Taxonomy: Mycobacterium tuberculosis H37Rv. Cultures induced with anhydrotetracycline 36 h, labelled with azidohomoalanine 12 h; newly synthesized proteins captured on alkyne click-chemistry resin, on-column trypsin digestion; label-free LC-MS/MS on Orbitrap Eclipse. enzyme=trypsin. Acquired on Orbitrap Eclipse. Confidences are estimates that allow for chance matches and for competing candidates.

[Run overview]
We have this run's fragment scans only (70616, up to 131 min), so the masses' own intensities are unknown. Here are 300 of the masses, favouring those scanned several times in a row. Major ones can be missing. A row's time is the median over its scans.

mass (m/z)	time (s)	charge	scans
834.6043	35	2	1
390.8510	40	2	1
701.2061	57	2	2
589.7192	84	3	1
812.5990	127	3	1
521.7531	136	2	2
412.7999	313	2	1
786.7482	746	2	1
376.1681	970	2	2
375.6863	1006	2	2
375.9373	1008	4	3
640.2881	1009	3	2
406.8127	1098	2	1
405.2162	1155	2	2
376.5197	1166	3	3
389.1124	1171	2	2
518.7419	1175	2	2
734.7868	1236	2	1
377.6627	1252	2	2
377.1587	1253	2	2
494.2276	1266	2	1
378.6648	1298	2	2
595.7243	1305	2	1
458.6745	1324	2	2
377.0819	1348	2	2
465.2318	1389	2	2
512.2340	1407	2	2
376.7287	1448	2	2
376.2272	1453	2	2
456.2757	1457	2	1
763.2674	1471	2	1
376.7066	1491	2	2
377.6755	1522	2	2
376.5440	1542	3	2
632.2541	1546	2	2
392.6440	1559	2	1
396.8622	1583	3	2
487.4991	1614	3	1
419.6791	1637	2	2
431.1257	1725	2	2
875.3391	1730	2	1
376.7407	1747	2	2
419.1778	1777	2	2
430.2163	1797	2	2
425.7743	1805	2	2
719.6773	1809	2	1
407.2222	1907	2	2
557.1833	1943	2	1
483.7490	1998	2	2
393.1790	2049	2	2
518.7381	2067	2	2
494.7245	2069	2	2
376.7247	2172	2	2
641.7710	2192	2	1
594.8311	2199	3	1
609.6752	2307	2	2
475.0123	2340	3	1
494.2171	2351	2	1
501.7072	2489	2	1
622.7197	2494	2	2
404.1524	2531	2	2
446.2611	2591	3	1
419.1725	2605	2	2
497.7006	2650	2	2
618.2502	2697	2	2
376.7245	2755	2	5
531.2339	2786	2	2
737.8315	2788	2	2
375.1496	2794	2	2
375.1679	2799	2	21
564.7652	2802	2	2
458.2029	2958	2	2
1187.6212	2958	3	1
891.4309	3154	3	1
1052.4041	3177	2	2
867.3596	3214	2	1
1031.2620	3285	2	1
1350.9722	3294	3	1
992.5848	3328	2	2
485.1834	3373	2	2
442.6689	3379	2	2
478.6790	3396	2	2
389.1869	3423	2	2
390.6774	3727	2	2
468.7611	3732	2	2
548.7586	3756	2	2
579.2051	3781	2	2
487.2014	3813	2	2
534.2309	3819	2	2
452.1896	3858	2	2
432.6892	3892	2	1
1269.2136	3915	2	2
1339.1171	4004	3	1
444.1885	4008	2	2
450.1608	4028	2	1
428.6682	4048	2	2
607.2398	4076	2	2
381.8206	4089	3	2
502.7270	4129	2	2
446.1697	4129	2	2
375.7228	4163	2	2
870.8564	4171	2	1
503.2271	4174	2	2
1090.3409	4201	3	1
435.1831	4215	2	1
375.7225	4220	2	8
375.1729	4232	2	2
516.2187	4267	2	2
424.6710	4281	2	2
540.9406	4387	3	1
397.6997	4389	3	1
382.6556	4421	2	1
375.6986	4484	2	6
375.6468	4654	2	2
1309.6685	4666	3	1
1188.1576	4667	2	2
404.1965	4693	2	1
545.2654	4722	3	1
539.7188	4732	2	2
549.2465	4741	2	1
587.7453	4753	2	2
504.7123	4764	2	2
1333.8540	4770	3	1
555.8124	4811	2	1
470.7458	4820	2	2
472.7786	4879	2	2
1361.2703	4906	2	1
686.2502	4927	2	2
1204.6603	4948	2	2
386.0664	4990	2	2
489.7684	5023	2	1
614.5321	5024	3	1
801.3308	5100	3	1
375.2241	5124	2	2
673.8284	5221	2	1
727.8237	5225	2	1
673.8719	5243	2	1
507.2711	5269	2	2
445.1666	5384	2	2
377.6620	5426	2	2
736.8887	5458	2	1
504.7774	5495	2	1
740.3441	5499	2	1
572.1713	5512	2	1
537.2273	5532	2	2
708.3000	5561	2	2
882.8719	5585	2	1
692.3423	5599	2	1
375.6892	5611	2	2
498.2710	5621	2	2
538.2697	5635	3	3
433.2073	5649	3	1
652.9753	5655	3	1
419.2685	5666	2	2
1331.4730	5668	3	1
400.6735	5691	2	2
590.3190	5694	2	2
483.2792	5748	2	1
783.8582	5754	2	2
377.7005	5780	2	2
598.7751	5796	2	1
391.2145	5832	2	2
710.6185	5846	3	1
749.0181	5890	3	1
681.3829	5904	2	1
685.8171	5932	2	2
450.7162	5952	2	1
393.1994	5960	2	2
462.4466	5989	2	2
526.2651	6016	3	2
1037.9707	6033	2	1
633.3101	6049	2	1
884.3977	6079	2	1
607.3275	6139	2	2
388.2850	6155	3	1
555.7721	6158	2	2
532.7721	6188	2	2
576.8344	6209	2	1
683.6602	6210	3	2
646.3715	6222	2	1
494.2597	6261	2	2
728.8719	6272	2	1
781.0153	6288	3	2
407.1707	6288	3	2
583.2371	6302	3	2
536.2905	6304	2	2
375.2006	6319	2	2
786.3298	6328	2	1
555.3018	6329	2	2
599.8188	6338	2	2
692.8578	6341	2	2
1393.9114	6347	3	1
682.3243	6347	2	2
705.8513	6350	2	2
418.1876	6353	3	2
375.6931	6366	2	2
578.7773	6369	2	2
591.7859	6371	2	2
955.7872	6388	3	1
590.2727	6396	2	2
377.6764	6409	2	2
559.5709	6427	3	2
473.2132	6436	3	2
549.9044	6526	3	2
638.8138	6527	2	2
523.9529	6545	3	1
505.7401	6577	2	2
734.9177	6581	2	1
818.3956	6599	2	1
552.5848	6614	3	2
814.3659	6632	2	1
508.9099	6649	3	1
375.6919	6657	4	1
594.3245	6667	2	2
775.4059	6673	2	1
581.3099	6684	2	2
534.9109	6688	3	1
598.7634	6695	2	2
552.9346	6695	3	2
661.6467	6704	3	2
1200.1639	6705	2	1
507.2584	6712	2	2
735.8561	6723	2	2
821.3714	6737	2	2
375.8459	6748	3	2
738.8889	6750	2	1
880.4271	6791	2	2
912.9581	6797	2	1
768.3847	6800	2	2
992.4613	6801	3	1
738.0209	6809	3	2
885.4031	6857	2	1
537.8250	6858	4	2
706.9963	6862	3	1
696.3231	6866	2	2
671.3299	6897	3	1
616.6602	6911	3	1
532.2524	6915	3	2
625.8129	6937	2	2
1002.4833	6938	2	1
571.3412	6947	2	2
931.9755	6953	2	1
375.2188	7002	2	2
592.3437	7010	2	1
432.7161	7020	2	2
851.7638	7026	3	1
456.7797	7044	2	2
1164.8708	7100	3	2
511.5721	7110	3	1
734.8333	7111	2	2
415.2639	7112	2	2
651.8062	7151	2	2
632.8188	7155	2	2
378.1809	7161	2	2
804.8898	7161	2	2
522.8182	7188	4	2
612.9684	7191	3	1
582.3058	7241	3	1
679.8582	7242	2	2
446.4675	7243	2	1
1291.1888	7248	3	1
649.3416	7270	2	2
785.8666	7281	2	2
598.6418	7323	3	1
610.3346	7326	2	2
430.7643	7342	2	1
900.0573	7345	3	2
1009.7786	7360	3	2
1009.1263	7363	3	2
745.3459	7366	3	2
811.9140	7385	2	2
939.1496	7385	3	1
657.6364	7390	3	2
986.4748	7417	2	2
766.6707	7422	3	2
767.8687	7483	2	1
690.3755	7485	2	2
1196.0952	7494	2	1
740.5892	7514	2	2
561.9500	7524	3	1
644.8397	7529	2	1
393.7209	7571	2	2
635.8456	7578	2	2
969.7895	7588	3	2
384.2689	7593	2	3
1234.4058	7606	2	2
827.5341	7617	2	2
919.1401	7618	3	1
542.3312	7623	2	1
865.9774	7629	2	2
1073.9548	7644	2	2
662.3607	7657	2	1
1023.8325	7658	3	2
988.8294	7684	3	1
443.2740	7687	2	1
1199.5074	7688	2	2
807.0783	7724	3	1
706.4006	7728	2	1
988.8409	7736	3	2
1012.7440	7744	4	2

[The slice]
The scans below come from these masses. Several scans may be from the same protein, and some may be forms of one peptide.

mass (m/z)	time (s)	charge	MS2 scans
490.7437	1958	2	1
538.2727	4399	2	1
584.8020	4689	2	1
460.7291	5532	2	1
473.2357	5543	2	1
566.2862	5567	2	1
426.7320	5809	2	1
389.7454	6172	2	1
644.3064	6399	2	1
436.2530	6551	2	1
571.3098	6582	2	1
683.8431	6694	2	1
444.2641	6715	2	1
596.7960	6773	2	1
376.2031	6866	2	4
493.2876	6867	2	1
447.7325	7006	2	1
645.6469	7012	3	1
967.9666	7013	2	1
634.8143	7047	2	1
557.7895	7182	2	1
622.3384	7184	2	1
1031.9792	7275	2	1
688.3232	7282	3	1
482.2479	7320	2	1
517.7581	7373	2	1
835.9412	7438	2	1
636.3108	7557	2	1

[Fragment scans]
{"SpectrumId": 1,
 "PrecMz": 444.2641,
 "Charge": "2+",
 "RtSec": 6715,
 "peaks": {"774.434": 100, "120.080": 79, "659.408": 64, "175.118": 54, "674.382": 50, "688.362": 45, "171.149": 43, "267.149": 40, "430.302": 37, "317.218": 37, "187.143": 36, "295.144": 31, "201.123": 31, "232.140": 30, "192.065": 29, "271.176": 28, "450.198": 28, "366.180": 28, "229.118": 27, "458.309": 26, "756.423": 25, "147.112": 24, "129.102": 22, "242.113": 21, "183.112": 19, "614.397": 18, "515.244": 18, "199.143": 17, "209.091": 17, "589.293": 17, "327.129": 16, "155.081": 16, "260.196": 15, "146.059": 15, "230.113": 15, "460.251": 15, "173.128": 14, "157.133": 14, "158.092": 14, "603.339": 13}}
Plausible peptides:
1. IDTQIGIK	99%
Source protein: Enoyl-CoA hydratase EchA19 (echA19, O53561)
Peaks accounted for: y1 at 147.112, y2 at 260.196, y3 at 317.218, y4 at 430.302, y6 at 659.408, y7 at 774.434, b2 at 229.118, y1-18 at 129.102, y7-18 at 756.423, a2 at 201.123

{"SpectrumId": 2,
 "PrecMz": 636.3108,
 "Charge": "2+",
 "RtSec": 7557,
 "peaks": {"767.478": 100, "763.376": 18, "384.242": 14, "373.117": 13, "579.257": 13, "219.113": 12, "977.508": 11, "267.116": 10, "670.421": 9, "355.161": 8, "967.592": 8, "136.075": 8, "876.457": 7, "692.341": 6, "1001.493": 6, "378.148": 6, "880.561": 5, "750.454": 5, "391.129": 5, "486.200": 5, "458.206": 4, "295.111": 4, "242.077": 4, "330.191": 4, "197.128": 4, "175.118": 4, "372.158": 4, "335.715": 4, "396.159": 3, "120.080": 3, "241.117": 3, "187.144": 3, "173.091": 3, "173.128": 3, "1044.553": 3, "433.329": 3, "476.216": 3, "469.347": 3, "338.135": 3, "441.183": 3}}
Plausible peptides:
1. YMTIAIGC[Carbamidomethyl]TGGK	90%
Source protein: Nucleotide-binding protein Rv1421 (Rv1421, P9WFQ3)
Peaks accounted for: y6 at 579.257, y7 at 692.341, y8 at 763.376, y9 at 876.457, y10 at 977.508, b2 at 295.111, b3 at 396.159, b3-18 at 378.148, a2 at 267.116, immonium Y at 136.075

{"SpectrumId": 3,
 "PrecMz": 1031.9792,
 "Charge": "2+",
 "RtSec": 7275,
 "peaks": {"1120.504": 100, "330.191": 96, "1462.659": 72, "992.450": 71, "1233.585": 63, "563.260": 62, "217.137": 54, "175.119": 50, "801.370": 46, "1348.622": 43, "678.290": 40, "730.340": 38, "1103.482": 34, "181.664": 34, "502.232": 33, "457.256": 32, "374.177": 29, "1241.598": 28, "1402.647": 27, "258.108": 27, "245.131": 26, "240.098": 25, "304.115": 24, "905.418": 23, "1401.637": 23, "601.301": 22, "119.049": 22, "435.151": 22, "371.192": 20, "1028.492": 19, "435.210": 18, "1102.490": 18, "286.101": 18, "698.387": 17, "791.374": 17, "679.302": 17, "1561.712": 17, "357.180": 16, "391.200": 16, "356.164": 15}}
Plausible peptides:
1. MLEQVNDIQSNIDQMER	99%
Source protein: Siderophore exporter MmpL5 (mmpL5, P9WJV1)
Peaks accounted for: y1 at 175.119, y3 at 435.210, y4 at 563.260, y5 at 678.290, y6 at 791.374, y7 at 905.418, y8 at 992.450, y9 at 1120.504, y10 at 1233.585, y11 at 1348.622, y12 at 1462.659, y13 at 1561.712, b2 at 245.131, b3 at 374.177, b4 at 502.232, b5 at 601.301, y9-18 at 1102.490, y9-17 at 1103.482, b3-18 at 356.164, a2 at 217.137, EQ-18 internal at 240.098, EQ internal at 258.108, LEQ internal at 371.192

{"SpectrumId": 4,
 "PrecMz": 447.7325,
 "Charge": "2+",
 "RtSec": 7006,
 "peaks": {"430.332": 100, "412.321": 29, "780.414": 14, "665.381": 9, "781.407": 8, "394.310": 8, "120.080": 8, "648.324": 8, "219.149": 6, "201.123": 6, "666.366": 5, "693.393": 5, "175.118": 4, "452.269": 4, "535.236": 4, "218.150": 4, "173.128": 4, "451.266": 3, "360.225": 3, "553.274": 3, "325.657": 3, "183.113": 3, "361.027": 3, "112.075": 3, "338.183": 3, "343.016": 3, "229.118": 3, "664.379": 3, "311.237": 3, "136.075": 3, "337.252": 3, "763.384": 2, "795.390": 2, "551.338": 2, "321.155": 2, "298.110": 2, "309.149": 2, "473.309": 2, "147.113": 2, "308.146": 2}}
Plausible peptides:
1. VFLSDDAK	99%
Source protein: Enoyl-CoA hydratase EchA19 (echA19, O53561)
Peaks accounted for: y1 at 147.113, y2 at 218.150, y5 at 535.236, y6 at 648.324, y7 at 795.390, b3 at 360.225, y2-17 at 201.123, a2 at 219.149, immonium F at 120.080

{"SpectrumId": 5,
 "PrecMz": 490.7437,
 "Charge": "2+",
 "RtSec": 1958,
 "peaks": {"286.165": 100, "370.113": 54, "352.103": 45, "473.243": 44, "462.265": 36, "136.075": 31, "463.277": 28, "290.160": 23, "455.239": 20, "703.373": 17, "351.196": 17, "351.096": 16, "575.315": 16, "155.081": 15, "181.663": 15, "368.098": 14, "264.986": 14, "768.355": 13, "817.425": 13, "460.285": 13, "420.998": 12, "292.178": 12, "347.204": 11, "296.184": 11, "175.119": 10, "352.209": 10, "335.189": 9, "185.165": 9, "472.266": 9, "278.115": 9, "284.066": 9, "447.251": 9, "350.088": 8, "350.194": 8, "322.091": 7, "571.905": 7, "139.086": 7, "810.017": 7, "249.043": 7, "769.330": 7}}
Plausible peptides:
1. YNQDLTAR	99%
Source protein: Siderophore exporter MmpL5 (mmpL5, P9WJV1)
Peaks accounted for: y1 at 175.119, y3 at 347.204, y4 at 460.285, y5 at 575.315, y6 at 703.373, y7 at 817.425, b2 at 278.115, immonium Y at 136.075

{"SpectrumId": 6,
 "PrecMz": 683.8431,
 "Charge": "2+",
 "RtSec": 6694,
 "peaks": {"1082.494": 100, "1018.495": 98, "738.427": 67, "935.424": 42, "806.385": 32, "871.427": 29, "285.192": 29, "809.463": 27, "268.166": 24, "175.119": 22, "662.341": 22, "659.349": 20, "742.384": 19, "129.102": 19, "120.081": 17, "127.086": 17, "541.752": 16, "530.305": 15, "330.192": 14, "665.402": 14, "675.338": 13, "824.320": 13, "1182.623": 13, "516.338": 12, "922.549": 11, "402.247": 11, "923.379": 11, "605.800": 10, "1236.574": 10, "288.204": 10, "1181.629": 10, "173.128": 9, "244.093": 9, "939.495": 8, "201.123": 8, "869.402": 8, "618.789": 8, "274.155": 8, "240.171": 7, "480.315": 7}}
Plausible peptides: no confident match

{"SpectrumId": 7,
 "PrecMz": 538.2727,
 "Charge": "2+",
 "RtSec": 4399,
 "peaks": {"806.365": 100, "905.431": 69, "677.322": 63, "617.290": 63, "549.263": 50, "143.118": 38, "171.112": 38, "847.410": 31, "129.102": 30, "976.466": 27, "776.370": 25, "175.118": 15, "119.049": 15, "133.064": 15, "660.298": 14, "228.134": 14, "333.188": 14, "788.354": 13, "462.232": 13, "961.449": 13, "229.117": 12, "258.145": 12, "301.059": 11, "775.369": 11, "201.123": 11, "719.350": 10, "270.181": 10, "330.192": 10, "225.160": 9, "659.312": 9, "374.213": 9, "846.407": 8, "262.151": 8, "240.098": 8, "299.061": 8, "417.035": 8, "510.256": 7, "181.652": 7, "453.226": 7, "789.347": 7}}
Plausible peptides:
1. VAVEQSEASR	99%
Source protein: Tryptophan synthase alpha chain (trpA, P9WFY1)
Peaks accounted for: y1 at 175.118, y2 at 262.151, y3 at 333.188, y4 at 462.232, y5 at 549.263, y6 at 677.322, y7 at 806.365, y8 at 905.431, y9 at 976.466, b2 at 171.112, b3 at 270.181, y6-18 at 659.312, y6-17 at 660.298, y7-18 at 788.354, b5-17 at 510.256, a2 at 143.118, VE-28 internal at 201.123, VE internal at 229.117

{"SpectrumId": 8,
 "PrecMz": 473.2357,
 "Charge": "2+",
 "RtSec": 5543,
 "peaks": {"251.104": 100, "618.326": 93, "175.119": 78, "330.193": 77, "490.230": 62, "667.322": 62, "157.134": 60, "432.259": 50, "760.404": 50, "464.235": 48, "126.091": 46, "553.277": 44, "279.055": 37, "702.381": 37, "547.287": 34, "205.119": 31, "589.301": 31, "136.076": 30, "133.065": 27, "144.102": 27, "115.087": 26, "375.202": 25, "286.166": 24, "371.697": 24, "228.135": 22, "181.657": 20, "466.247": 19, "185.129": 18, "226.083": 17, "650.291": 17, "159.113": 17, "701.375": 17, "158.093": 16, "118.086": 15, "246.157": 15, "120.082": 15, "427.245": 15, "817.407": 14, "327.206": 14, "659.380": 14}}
Plausible peptides:
1. QDLVDAER	99%
Source protein: HTH-type transcriptional regulator Rv3575c (Rv3575c, P96857)
Peaks accounted for: y1 at 175.119, y3 at 375.202, y4 at 490.230, y5 at 589.301, y6 at 702.381, y7 at 817.407, y1-17 at 158.093, b2-18 at 226.083, parent-18^2 at 464.235

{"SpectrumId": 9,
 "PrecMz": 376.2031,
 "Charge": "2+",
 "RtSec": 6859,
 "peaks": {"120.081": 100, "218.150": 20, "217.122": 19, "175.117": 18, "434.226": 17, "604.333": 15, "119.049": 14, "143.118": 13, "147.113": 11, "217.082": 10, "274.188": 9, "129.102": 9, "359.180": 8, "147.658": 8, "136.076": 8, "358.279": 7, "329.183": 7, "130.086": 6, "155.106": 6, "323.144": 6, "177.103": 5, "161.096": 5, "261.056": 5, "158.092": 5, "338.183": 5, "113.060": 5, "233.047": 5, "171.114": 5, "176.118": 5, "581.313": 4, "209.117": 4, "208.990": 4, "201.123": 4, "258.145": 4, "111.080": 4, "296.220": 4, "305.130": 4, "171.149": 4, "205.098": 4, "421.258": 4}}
Plausible peptides:
1. FGISEAK	99%
Source protein: Enoyl-CoA hydratase EchA19 (echA19, O53561)
Peaks accounted for: y1 at 147.113, y2 at 218.150, y4 at 434.226, y6 at 604.333, b2 at 205.098, y1-18 at 129.102, y1-17 at 130.086, y2-17 at 201.123, y3-18 at 329.183, a2 at 177.103, GI-28 internal at 143.118, GI internal at 171.114, SE internal at 217.082, GIS internal at 258.145, immonium F at 120.081

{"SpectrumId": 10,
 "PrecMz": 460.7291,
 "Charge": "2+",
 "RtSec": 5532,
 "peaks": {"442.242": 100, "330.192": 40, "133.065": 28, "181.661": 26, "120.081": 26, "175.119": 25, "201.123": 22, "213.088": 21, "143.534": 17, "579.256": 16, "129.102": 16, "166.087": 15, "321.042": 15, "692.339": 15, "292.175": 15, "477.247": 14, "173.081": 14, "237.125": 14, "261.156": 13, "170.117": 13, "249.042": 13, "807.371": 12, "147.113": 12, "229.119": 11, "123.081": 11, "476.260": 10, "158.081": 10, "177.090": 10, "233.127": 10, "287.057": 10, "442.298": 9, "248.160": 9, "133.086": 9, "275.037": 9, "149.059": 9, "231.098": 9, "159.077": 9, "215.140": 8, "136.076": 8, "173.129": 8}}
Plausible peptides:
1. IDISAC[Carbamidomethyl]NK	99%
Source protein: DNA polymerase III subunit alpha (dnaE1, P9WNT7)
Peaks accounted for: y1 at 147.113, y2 at 261.156, y5 at 579.256, y6 at 692.339, y7 at 807.371, b2 at 229.119, y1-18 at 129.102, a2 at 201.123

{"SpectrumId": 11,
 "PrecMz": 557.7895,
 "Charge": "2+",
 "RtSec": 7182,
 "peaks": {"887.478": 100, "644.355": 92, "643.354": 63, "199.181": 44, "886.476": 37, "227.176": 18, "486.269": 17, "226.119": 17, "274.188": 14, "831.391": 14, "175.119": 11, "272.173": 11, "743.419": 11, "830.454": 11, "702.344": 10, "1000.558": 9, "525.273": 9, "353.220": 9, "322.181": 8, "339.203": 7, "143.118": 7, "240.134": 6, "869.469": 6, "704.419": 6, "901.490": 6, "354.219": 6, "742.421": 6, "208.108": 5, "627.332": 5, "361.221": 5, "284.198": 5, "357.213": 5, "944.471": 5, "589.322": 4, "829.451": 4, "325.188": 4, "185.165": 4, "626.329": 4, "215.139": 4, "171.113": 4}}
Plausible peptides:
1. GLIETDPDVR	90%
Source protein: DNA polymerase III subunit alpha (dnaE1, P9WNT7)
Peaks accounted for: y1 at 175.119, y2 at 274.188, y4 at 486.269, y6 at 702.344, y7 at 831.391, y8 at 944.471, b2 at 171.113, b3 at 284.198, a2 at 143.118
Probably co-isolated: LLGSVPANVSR/2 at m/z 556.83, with b2 at 227.176, y3 at 361.221, y6 at 643.354, y7 at 742.421, y8 at 829.451, y9 at 886.476

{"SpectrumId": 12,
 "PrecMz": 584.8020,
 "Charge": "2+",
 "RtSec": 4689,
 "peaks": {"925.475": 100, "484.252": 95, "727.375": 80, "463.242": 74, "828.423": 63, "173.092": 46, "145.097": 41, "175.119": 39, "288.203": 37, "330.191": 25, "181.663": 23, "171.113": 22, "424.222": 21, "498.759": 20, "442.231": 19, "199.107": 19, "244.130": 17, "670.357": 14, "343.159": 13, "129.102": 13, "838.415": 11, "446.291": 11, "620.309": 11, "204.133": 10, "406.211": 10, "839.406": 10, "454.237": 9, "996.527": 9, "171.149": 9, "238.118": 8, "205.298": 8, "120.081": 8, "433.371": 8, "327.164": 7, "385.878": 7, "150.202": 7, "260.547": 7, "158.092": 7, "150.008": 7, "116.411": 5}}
Plausible peptides:
1. TAAPTGSVPPDR	99%
Source protein: Siderophore exporter MmpL5 (mmpL5, P9WJV1)
Peaks accounted for: y1 at 175.119, y4 at 484.252, y6 at 670.357, y7 at 727.375, y8 at 828.423, y9 at 925.475, y9^2 at 463.242, y10^2 at 498.759, b2 at 173.092, b3 at 244.130, b5 at 442.231, y1-17 at 158.092, y6-17^2 at 327.164, y9-18^2 at 454.237, b5-18 at 424.222, a2 at 145.097, PT-28 internal at 171.113, PT internal at 199.107, PTGS internal at 343.159

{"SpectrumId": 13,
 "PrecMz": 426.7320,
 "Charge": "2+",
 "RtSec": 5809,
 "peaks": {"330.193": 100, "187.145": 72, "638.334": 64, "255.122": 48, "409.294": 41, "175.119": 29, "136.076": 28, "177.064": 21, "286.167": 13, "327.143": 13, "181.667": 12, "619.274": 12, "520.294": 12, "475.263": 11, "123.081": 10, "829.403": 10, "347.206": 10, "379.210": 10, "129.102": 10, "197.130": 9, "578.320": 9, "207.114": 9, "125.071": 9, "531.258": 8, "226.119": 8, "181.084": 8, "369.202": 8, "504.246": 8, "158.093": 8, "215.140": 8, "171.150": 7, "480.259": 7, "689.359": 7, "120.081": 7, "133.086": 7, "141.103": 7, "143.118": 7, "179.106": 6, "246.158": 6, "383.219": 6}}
Plausible peptides:
1. TIYQTAR	99%
Source protein: DNA polymerase III subunit alpha (dnaE1, P9WNT7)
Peaks accounted for: y1 at 175.119, y2 at 246.158, y3 at 347.206, y4 at 475.263, y5 at 638.334, b2 at 215.140, y1-17 at 158.093, b2-18 at 197.130, a2 at 187.145, immonium Y at 136.076

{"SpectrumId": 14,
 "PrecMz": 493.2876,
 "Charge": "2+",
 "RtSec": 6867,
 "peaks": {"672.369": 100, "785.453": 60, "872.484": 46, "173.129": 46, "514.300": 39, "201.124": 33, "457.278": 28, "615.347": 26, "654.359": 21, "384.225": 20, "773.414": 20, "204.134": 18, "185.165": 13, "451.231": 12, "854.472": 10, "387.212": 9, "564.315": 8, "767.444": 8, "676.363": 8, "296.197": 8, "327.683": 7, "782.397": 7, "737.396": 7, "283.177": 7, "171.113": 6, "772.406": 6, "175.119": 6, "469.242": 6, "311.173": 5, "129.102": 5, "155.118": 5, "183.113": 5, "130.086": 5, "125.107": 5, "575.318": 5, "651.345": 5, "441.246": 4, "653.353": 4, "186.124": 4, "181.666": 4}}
Plausible peptides:
1. LSLGTGPGVGK	99%
Source protein: Beta sliding clamp (dnaN, P9WNU1)
Peaks accounted for: y2 at 204.134, y5 at 457.278, y6 at 514.300, y7 at 615.347, y8 at 672.369, y9 at 785.453, y10 at 872.484, b2 at 201.124, y1-18 at 129.102, y1-17 at 130.086, y2-18 at 186.124, y8-18 at 654.359, y8-18^2 at 327.683, y9-18 at 767.444, y9-18^2 at 384.225, y10-18 at 854.472, b2-18 at 183.113, b3-18 at 296.197, a2 at 173.129, LG internal at 171.113, GPGV internal at 311.173

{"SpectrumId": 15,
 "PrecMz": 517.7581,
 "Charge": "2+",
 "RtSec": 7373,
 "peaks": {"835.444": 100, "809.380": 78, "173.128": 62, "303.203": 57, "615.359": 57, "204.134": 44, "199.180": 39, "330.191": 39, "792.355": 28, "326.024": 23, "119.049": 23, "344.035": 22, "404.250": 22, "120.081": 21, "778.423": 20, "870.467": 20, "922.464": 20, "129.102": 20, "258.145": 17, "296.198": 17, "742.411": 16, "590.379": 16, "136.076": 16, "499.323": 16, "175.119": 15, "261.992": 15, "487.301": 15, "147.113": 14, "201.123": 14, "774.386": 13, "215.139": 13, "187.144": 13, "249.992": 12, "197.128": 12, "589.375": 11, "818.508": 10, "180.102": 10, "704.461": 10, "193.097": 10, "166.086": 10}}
Plausible peptides:
1. IM[Oxidation]VQAWDR	90%
Source protein: Enoyl-CoA hydratase EchA19 (echA19, O53561)
Peaks accounted for: y1 at 175.119, y6 at 774.386, b2-64 at 197.128, b3-64 at 296.198
Probably co-isolated: SLGYGAGLAAR/2 at m/z 518.28, with b2 at 201.123, b3 at 258.145, y5 at 487.301, y7 at 615.359, y8 at 778.423, y9 at 835.444

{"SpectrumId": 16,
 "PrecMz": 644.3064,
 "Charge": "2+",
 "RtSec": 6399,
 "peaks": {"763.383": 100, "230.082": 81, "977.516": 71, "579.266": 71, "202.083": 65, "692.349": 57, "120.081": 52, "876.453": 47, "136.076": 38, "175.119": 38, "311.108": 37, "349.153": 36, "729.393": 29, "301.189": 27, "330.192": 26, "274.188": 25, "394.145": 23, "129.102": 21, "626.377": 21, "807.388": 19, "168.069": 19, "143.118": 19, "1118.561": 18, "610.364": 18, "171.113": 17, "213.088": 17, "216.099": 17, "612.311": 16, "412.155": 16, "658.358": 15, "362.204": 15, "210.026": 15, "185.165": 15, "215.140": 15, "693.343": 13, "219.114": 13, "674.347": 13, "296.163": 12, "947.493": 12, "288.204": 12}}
Compared with scan 2, the neutral mass is about 15.99 Da heavier. Recurring here: that scan's y6, y7, y8, y9 and y10. Shifted by that mass: that scan's b2 to 311.108, b3 to 412.155.
Plausible peptides:
1. YM[Oxidation]TIAIGC[Carbamidomethyl]TGGK	99%
Source protein: Nucleotide-binding protein Rv1421 (Rv1421, P9WFQ3)
Peaks accounted for: y4 at 362.204, y6 at 579.266, y7 at 692.349, y8 at 763.383, y9 at 876.453, y10 at 977.516, b2 at 311.108, b3 at 412.155, y1-18 at 129.102, y7-18 at 674.347, b3-18 at 394.145, parent-64^2 at 612.311, TGG internal at 216.099, immonium Y at 136.076

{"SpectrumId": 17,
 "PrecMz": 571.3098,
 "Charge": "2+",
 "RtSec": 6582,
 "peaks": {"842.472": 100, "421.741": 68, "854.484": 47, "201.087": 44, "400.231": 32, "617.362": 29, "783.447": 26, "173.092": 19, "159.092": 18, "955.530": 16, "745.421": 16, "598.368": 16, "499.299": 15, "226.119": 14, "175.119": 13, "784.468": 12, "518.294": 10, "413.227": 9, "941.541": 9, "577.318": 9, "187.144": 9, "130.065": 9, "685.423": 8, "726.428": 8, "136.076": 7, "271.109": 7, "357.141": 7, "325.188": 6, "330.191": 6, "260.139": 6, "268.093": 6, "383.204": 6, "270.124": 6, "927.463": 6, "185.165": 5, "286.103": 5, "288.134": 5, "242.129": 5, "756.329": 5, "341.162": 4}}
Plausible peptides:
1. WTAGQVVPQR	99%
Source protein: Mycobacterial cidal antitoxin MbcA (mbcA, P9WLP7)
Peaks accounted for: y1 at 175.119, y3 at 400.231, y4 at 499.299, y5 at 598.368, y6 at 726.428, y7 at 783.447, y8 at 854.484, y9 at 955.530, b2 at 288.134, y3-17 at 383.204, b2-18 at 270.124, b3-18 at 341.162, a2 at 260.139, VPQ internal at 325.188, immonium W at 159.092

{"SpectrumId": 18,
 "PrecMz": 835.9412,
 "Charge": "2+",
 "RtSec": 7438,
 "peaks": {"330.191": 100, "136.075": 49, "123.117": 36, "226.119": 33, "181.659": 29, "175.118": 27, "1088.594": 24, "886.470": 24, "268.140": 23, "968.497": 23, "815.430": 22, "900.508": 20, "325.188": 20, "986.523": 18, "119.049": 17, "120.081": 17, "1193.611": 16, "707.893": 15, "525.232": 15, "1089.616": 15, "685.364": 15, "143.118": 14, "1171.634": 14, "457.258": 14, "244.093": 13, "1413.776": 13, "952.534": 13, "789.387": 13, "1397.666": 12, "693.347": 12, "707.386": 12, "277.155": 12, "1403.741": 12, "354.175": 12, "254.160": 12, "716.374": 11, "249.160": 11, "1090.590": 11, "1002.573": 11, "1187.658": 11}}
Plausible peptides:
1. [Gln->pyro-Glu]-QRPIPQPWPSPASAR	90%
Source protein: Siderophore exporter MmpL5 (mmpL5, P9WJV1)
Peaks accounted for: y1 at 175.118, y7 at 685.364, y9 at 968.497, y11 at 1193.611, y13 at 1403.741, b2 at 268.140, b8 at 986.523

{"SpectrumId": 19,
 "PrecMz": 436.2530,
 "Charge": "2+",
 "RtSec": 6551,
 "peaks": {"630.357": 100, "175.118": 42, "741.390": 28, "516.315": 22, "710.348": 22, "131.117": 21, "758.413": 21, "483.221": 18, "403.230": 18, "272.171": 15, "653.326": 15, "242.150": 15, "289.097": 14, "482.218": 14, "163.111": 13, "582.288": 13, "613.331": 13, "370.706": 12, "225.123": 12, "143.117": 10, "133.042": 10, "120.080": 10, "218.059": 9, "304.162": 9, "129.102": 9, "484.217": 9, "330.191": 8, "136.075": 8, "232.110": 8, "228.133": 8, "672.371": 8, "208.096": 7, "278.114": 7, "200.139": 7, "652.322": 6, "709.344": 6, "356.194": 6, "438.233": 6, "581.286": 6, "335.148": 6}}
Plausible peptides:
1. LQNLVER	99%
Source protein: Probable O-antigen/lipopolysaccharide transport ATP-binding protein ABC transporter RfbE (rfbE, P72047)
Peaks accounted for: y1 at 175.118, y2 at 304.162, y3 at 403.230, y4 at 516.315, y5 at 630.357, y6 at 758.413, b2 at 242.150, b3 at 356.194, y5-17 at 613.331, y6-17 at 741.390, y6-18^2 at 370.706, b2-17 at 225.123, NL-28 internal at 200.139, NL internal at 228.133
Probably co-isolated: C[Carbamidomethyl]GAVFC[Carbamidomethyl]R/2 at m/z 435.19, with b2 at 218.059, b3 at 289.097, y2 at 335.148, y3 at 482.218, y4 at 581.286, y5 at 652.322, y6 at 709.344

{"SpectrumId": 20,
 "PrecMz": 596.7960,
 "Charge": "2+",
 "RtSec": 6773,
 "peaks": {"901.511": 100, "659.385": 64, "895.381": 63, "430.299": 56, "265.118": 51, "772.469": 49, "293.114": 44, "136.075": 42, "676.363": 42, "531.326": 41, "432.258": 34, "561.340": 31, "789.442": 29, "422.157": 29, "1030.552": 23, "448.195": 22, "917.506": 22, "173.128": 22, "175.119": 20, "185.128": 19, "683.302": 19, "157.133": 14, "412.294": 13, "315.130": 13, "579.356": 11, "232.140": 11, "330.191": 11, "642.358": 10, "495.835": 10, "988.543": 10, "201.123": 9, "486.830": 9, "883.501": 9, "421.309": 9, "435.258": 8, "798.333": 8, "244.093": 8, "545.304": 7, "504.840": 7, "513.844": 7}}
Plausible peptides:
1. IAIPDTEYDR	99%
Source protein: Uncharacterized protein Rv0250c (Rv0250c, O53672)
Peaks accounted for: y1 at 175.119, y5 at 683.302, y6 at 798.333, y7 at 895.381, y7^2 at 448.195, b2 at 185.128, a2 at 157.133, immonium Y at 136.075
Probably co-isolated: YEELQVTVGR/2 at m/z 597.31, with y2 at 232.140, b2 at 293.114, b3 at 422.157, y4 at 432.258, y5 at 531.326, y6 at 659.385, y7 at 772.469, y8 at 901.511, y9 at 1030.552

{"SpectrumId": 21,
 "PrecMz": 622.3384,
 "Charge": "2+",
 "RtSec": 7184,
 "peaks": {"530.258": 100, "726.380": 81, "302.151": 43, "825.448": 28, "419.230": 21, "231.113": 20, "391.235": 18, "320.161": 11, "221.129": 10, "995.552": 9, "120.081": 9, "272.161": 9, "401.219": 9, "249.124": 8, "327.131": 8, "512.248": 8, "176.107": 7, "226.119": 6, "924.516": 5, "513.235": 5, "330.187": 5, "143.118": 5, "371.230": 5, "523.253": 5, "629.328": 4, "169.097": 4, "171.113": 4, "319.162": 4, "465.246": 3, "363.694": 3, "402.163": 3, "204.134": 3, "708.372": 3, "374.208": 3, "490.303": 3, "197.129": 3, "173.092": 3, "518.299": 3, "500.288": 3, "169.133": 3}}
Plausible peptides:
1. FTAVVPVPNDGK	99%
Source protein: (3R)-hydroxyacyl-ACP dehydratase subunit HadB (hadB, I6WYY7)
Peaks accounted for: y2 at 204.134, y3 at 319.162, y5 at 530.258, y6 at 629.328, y7 at 726.380, y7^2 at 363.694, y8 at 825.448, y9 at 924.516, y10 at 995.552, b2 at 249.124, b3 at 320.161, b4 at 419.230, b5 at 518.299, y5-18 at 512.248, y5-17 at 513.235, y7-18 at 708.372, b2-18 at 231.113, b3-18 at 302.151, b4-18 at 401.219, b5-18 at 500.288, a2 at 221.129, a4 at 391.235, a5 at 490.303, AV-28 internal at 143.118, VP-28 internal at 169.133, AV internal at 171.113, TA internal at 173.092, VP internal at 197.129, TAV internal at 272.161, PND internal at 327.131, TAVV internal at 371.230, PVPND internal at 523.253, immonium F at 120.081

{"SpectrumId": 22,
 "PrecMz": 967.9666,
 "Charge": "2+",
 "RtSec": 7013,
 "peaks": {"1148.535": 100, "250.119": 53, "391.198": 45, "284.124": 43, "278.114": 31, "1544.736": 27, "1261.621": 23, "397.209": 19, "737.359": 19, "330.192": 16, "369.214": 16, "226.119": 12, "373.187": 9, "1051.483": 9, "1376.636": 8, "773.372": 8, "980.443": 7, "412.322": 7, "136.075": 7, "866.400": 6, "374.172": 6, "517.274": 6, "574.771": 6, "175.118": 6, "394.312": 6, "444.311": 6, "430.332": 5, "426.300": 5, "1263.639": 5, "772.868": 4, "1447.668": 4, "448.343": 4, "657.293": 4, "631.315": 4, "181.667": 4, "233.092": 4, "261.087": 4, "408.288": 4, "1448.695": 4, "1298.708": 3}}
Plausible peptides:
1. NYLPADLPANEGYAAAER	99%
Source protein: Siderophore exporter MmpL5 (mmpL5, P9WJV1)
Peaks accounted for: y1 at 175.118, y5 at 517.274, y7 at 737.359, y8 at 866.400, y9 at 980.443, y10 at 1051.483, y11 at 1148.535, y11^2 at 574.771, y12 at 1261.621, y12^2 at 631.315, y13 at 1376.636, y15 at 1544.736, y15^2 at 772.868, b2 at 278.114, b3 at 391.198, b2-17 at 261.087, b3-18 at 373.187, b3-17 at 374.172, b6-17 at 657.293, a2 at 250.119, PAD internal at 284.124, LPAD internal at 397.209, immonium Y at 136.075

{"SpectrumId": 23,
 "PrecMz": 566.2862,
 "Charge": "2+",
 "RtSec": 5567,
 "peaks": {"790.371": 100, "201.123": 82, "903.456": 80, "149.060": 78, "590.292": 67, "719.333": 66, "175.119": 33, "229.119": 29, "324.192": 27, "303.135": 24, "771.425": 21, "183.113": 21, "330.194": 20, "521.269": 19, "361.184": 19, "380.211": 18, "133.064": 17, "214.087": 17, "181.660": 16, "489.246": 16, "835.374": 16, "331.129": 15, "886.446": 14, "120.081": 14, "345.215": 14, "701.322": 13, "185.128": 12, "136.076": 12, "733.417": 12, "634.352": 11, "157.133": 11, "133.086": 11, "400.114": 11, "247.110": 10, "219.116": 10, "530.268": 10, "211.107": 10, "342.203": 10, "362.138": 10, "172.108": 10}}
Plausible peptides:
1. EVLAETQADR	99%
Source protein: Probable O-antigen/lipopolysaccharide transport ATP-binding protein ABC transporter RfbE (rfbE, P72047)
Peaks accounted for: y1 at 175.119, y3 at 361.184, y4 at 489.246, y5 at 590.292, y6 at 719.333, y7 at 790.371, y8 at 903.456, b2 at 229.119, b3 at 342.203, y6-18 at 701.322, b2-18 at 211.107, b3-18 at 324.192, a2 at 201.123, LA-28 internal at 157.133, LA internal at 185.128

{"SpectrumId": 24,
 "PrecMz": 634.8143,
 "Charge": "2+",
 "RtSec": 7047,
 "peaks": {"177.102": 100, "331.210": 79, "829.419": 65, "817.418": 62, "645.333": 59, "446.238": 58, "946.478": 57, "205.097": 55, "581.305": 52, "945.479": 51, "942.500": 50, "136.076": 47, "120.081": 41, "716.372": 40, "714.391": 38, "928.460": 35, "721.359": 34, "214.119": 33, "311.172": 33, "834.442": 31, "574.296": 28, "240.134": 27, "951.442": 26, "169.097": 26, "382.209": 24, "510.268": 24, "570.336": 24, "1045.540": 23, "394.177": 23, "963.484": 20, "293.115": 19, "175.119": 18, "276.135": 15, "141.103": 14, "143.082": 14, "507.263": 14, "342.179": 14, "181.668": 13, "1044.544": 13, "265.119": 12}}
Plausible peptides:
1. AAYEIDVIC[Carbamidomethyl]SK	99%
Source protein: DNA polymerase III subunit alpha (dnaE1, P9WNT7)
Peaks accounted for: y3 at 394.177, y4 at 507.263, y6 at 721.359, y7 at 834.442, y8 at 963.484, b2 at 143.082, y7-17 at 817.418, y8-18 at 945.479, immonium Y at 136.076, y8-18 M+1 at 946.478

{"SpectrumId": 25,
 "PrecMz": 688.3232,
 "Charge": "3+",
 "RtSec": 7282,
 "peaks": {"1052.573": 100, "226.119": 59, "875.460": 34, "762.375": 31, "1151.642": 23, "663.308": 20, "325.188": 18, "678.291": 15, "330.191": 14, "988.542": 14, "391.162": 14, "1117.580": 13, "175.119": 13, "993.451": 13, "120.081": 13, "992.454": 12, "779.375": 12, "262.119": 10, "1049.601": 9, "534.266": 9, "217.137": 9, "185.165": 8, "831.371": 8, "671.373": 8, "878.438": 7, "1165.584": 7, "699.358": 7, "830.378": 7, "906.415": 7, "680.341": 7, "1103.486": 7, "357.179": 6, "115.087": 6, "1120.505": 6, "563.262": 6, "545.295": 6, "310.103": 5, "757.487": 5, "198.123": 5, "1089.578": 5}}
The same neutral mass as scan 3, at another charge and at about the same time. The peaks in common include that scan's y1, y4, y5, y8 and y9.
Plausible peptides:
1. MLEQVNDIQSNIDQMER	90%
Source protein: Siderophore exporter MmpL5 (mmpL5, P9WJV1)
Peaks accounted for: y1 at 175.119, y4 at 563.262, y5 at 678.291, y8 at 992.454, y9 at 1120.505, b7 at 830.378, y9-17 at 1103.486, a2 at 217.137, y8 M+1 at 993.451

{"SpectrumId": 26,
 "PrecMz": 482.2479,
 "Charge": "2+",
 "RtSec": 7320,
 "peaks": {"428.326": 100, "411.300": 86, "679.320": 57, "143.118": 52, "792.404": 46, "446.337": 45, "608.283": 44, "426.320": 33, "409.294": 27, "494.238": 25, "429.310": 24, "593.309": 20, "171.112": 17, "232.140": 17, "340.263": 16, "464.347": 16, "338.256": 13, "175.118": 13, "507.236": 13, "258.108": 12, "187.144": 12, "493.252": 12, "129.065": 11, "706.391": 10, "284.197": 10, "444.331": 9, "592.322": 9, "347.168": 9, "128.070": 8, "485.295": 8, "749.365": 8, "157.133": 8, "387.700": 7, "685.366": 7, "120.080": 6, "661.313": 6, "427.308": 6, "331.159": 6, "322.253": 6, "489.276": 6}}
Plausible peptides:
1. GAELVFN[Deamidated]GR	90%
Source protein: (3R)-hydroxyacyl-ACP dehydratase subunit HadB (hadB, I6WYY7)
Peaks accounted for: y1 at 175.118, y2 at 232.140, y3 at 347.168, y4 at 494.238, y5 at 593.309, y6 at 706.391, b2 at 129.065, b3 at 258.108, immonium F at 120.080

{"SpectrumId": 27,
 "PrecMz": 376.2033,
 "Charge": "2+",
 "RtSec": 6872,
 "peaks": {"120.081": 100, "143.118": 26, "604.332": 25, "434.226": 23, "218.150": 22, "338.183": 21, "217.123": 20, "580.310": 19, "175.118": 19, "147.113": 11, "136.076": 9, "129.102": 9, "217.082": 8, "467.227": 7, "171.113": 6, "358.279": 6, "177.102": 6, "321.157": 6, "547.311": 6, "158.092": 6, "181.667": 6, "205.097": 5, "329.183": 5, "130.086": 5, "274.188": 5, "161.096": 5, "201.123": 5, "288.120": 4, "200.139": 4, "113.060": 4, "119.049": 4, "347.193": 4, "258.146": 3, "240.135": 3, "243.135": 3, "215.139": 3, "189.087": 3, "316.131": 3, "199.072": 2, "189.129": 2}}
Same precursor as scan 9 and at about the same time. Shared peaks include scan 9's b2, y1, y2, y4 and y6.
Plausible peptides:
1. FGISEAK	99%
Source protein: Enoyl-CoA hydratase EchA19 (echA19, O53561)
Peaks accounted for: y1 at 147.113, y2 at 218.150, y3 at 347.193, y4 at 434.226, y5 at 547.311, y6 at 604.332, b2 at 205.097, y1-18 at 129.102, y1-17 at 130.086, y2-18 at 200.139, y2-17 at 201.123, y3-18 at 329.183, a2 at 177.102, GI-28 internal at 143.118, GI internal at 171.113, SE-28 internal at 189.087, SE-18 internal at 199.072, SE internal at 217.082, GIS-18 internal at 240.135, GIS internal at 258.146, SEA internal at 288.120, immonium F at 120.081

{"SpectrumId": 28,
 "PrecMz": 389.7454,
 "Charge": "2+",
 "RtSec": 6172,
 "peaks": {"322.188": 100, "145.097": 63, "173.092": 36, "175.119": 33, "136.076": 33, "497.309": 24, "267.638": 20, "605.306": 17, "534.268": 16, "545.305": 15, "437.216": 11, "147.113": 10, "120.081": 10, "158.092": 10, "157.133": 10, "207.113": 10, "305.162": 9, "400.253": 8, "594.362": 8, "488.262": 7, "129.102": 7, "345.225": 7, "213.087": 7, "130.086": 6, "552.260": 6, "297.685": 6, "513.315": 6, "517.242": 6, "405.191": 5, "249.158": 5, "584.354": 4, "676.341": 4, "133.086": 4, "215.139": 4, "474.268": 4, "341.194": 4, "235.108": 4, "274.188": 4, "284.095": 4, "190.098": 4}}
Plausible peptides:
1. LAPPPGVK	90%
Source protein: Siderophore exporter MmpL5 (mmpL5, P9WJV1)
Peaks accounted for: y1 at 147.113, y4 at 400.253, y5 at 497.309, y5^2 at 249.158, y6 at 594.362, y6^2 at 297.685, y1-18 at 129.102, y1-17 at 130.086, a2 at 157.133
Probably co-isolated: TAAPDFR/2 at m/z 389.20, with b2 at 173.092, y1 at 175.119, y2 at 322.188, y3 at 437.216, y4 at 534.268, y5 at 605.306, y6 at 676.341

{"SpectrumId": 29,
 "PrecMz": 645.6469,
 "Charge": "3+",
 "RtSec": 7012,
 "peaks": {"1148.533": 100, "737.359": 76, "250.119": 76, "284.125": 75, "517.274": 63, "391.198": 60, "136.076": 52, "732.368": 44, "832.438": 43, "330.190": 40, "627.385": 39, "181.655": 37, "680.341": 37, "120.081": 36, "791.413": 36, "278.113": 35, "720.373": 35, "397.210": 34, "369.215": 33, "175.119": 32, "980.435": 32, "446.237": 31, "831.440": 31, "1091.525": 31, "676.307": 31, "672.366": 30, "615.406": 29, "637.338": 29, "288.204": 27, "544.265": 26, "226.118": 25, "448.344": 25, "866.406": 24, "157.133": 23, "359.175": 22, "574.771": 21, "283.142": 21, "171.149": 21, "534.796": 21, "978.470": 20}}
Same neutral mass as scan 22, in a different charge state and at about the same time. The peaks in common include that scan's b2, b3, y1, y5, y7, y8, y11 and y11^2.
Plausible peptides:
1. NYLPADLPANEGYAAAER	99%
Source protein: Siderophore exporter MmpL5 (mmpL5, P9WJV1)
Peaks accounted for: y1 at 175.119, y4 at 446.237, y5 at 517.274, y6 at 680.341, y7 at 737.359, y8 at 866.406, y11 at 1148.533, y11^2 at 574.771, b2 at 278.113, b3 at 391.198, a2 at 250.119, PAN internal at 283.142, PAD internal at 284.125, LPAD internal at 397.210, immonium Y at 136.076

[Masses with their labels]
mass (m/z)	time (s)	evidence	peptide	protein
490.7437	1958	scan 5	YNQDLTAR	mmpL5
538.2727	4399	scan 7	VAVEQSEASR	trpA
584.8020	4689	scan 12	TAAPTGSVPPDR	mmpL5
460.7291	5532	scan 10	IDISAC[Carbamidomethyl]NK	dnaE1
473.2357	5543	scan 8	QDLVDAER	Rv3575c
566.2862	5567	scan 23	EVLAETQADR	rfbE
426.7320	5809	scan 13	TIYQTAR	dnaE1
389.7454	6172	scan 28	LAPPPGVK	mmpL5
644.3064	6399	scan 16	YM[Oxidation]TIAIGC[Carbamidomethyl]TGGK	Rv1421
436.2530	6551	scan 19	LQNLVER	rfbE
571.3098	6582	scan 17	WTAGQVVPQR	mbcA
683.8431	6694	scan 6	unlabelled	-
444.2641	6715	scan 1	IDTQIGIK	echA19
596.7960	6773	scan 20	IAIPDTEYDR	Rv0250c
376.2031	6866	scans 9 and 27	FGISEAK	echA19
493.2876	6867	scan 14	LSLGTGPGVGK	dnaN
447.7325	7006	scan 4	VFLSDDAK	echA19
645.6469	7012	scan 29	NYLPADLPANEGYAAAER	mmpL5
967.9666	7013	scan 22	NYLPADLPANEGYAAAER	mmpL5
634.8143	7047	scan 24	AAYEIDVIC[Carbamidomethyl]SK	dnaE1
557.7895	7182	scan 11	GLIETDPDVR	dnaE1
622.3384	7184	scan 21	FTAVVPVPNDGK	hadB
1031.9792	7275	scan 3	MLEQVNDIQSNIDQMER	mmpL5
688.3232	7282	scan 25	MLEQVNDIQSNIDQMER	mmpL5
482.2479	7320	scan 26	GAELVFN[Deamidated]GR	hadB
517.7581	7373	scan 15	IM[Oxidation]VQAWDR	echA19
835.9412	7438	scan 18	[Gln->pyro-Glu]-QRPIPQPWPSPASAR	mmpL5
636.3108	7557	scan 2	YMTIAIGC[Carbamidomethyl]TGGK	Rv1421

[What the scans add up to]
- Scans 1, 4, 9, 15 and 27: 4 peptides of Enoyl-CoA hydratase EchA19 (echA19, O53561). These scans cover residues 39-46, 136-142 and 234-249 of its 266 residues.
- Scans 3, 5, 12, 18, 22, 25, 28 and 29: 6 peptides of Siderophore exporter MmpL5 (mmpL5, P9WJV1). These scans cover residues 6-17, 176-183, 419-436, 514-538 and 945-959 of its 964 residues.
- Scans 10, 11, 13 and 24: 4 peptides of DNA polymerase III subunit alpha (dnaE1, P9WNT7). These scans cover residues 345-355, 515-531 and 895-902 of its 1184 residues.
- Scans 19 and 23: 2 peptides of Probable O-antigen/lipopolysaccharide transport ATP-binding protein ABC transporter RfbE (rfbE, P72047). These scans cover residues 200-206 and 259-268 of its 273 residues.
- Scans 21 and 26: 2 peptides of (3R)-hydroxyacyl-ACP dehydratase subunit HadB (hadB, I6WYY7). These scans cover residues 87-107 of its 142 residues.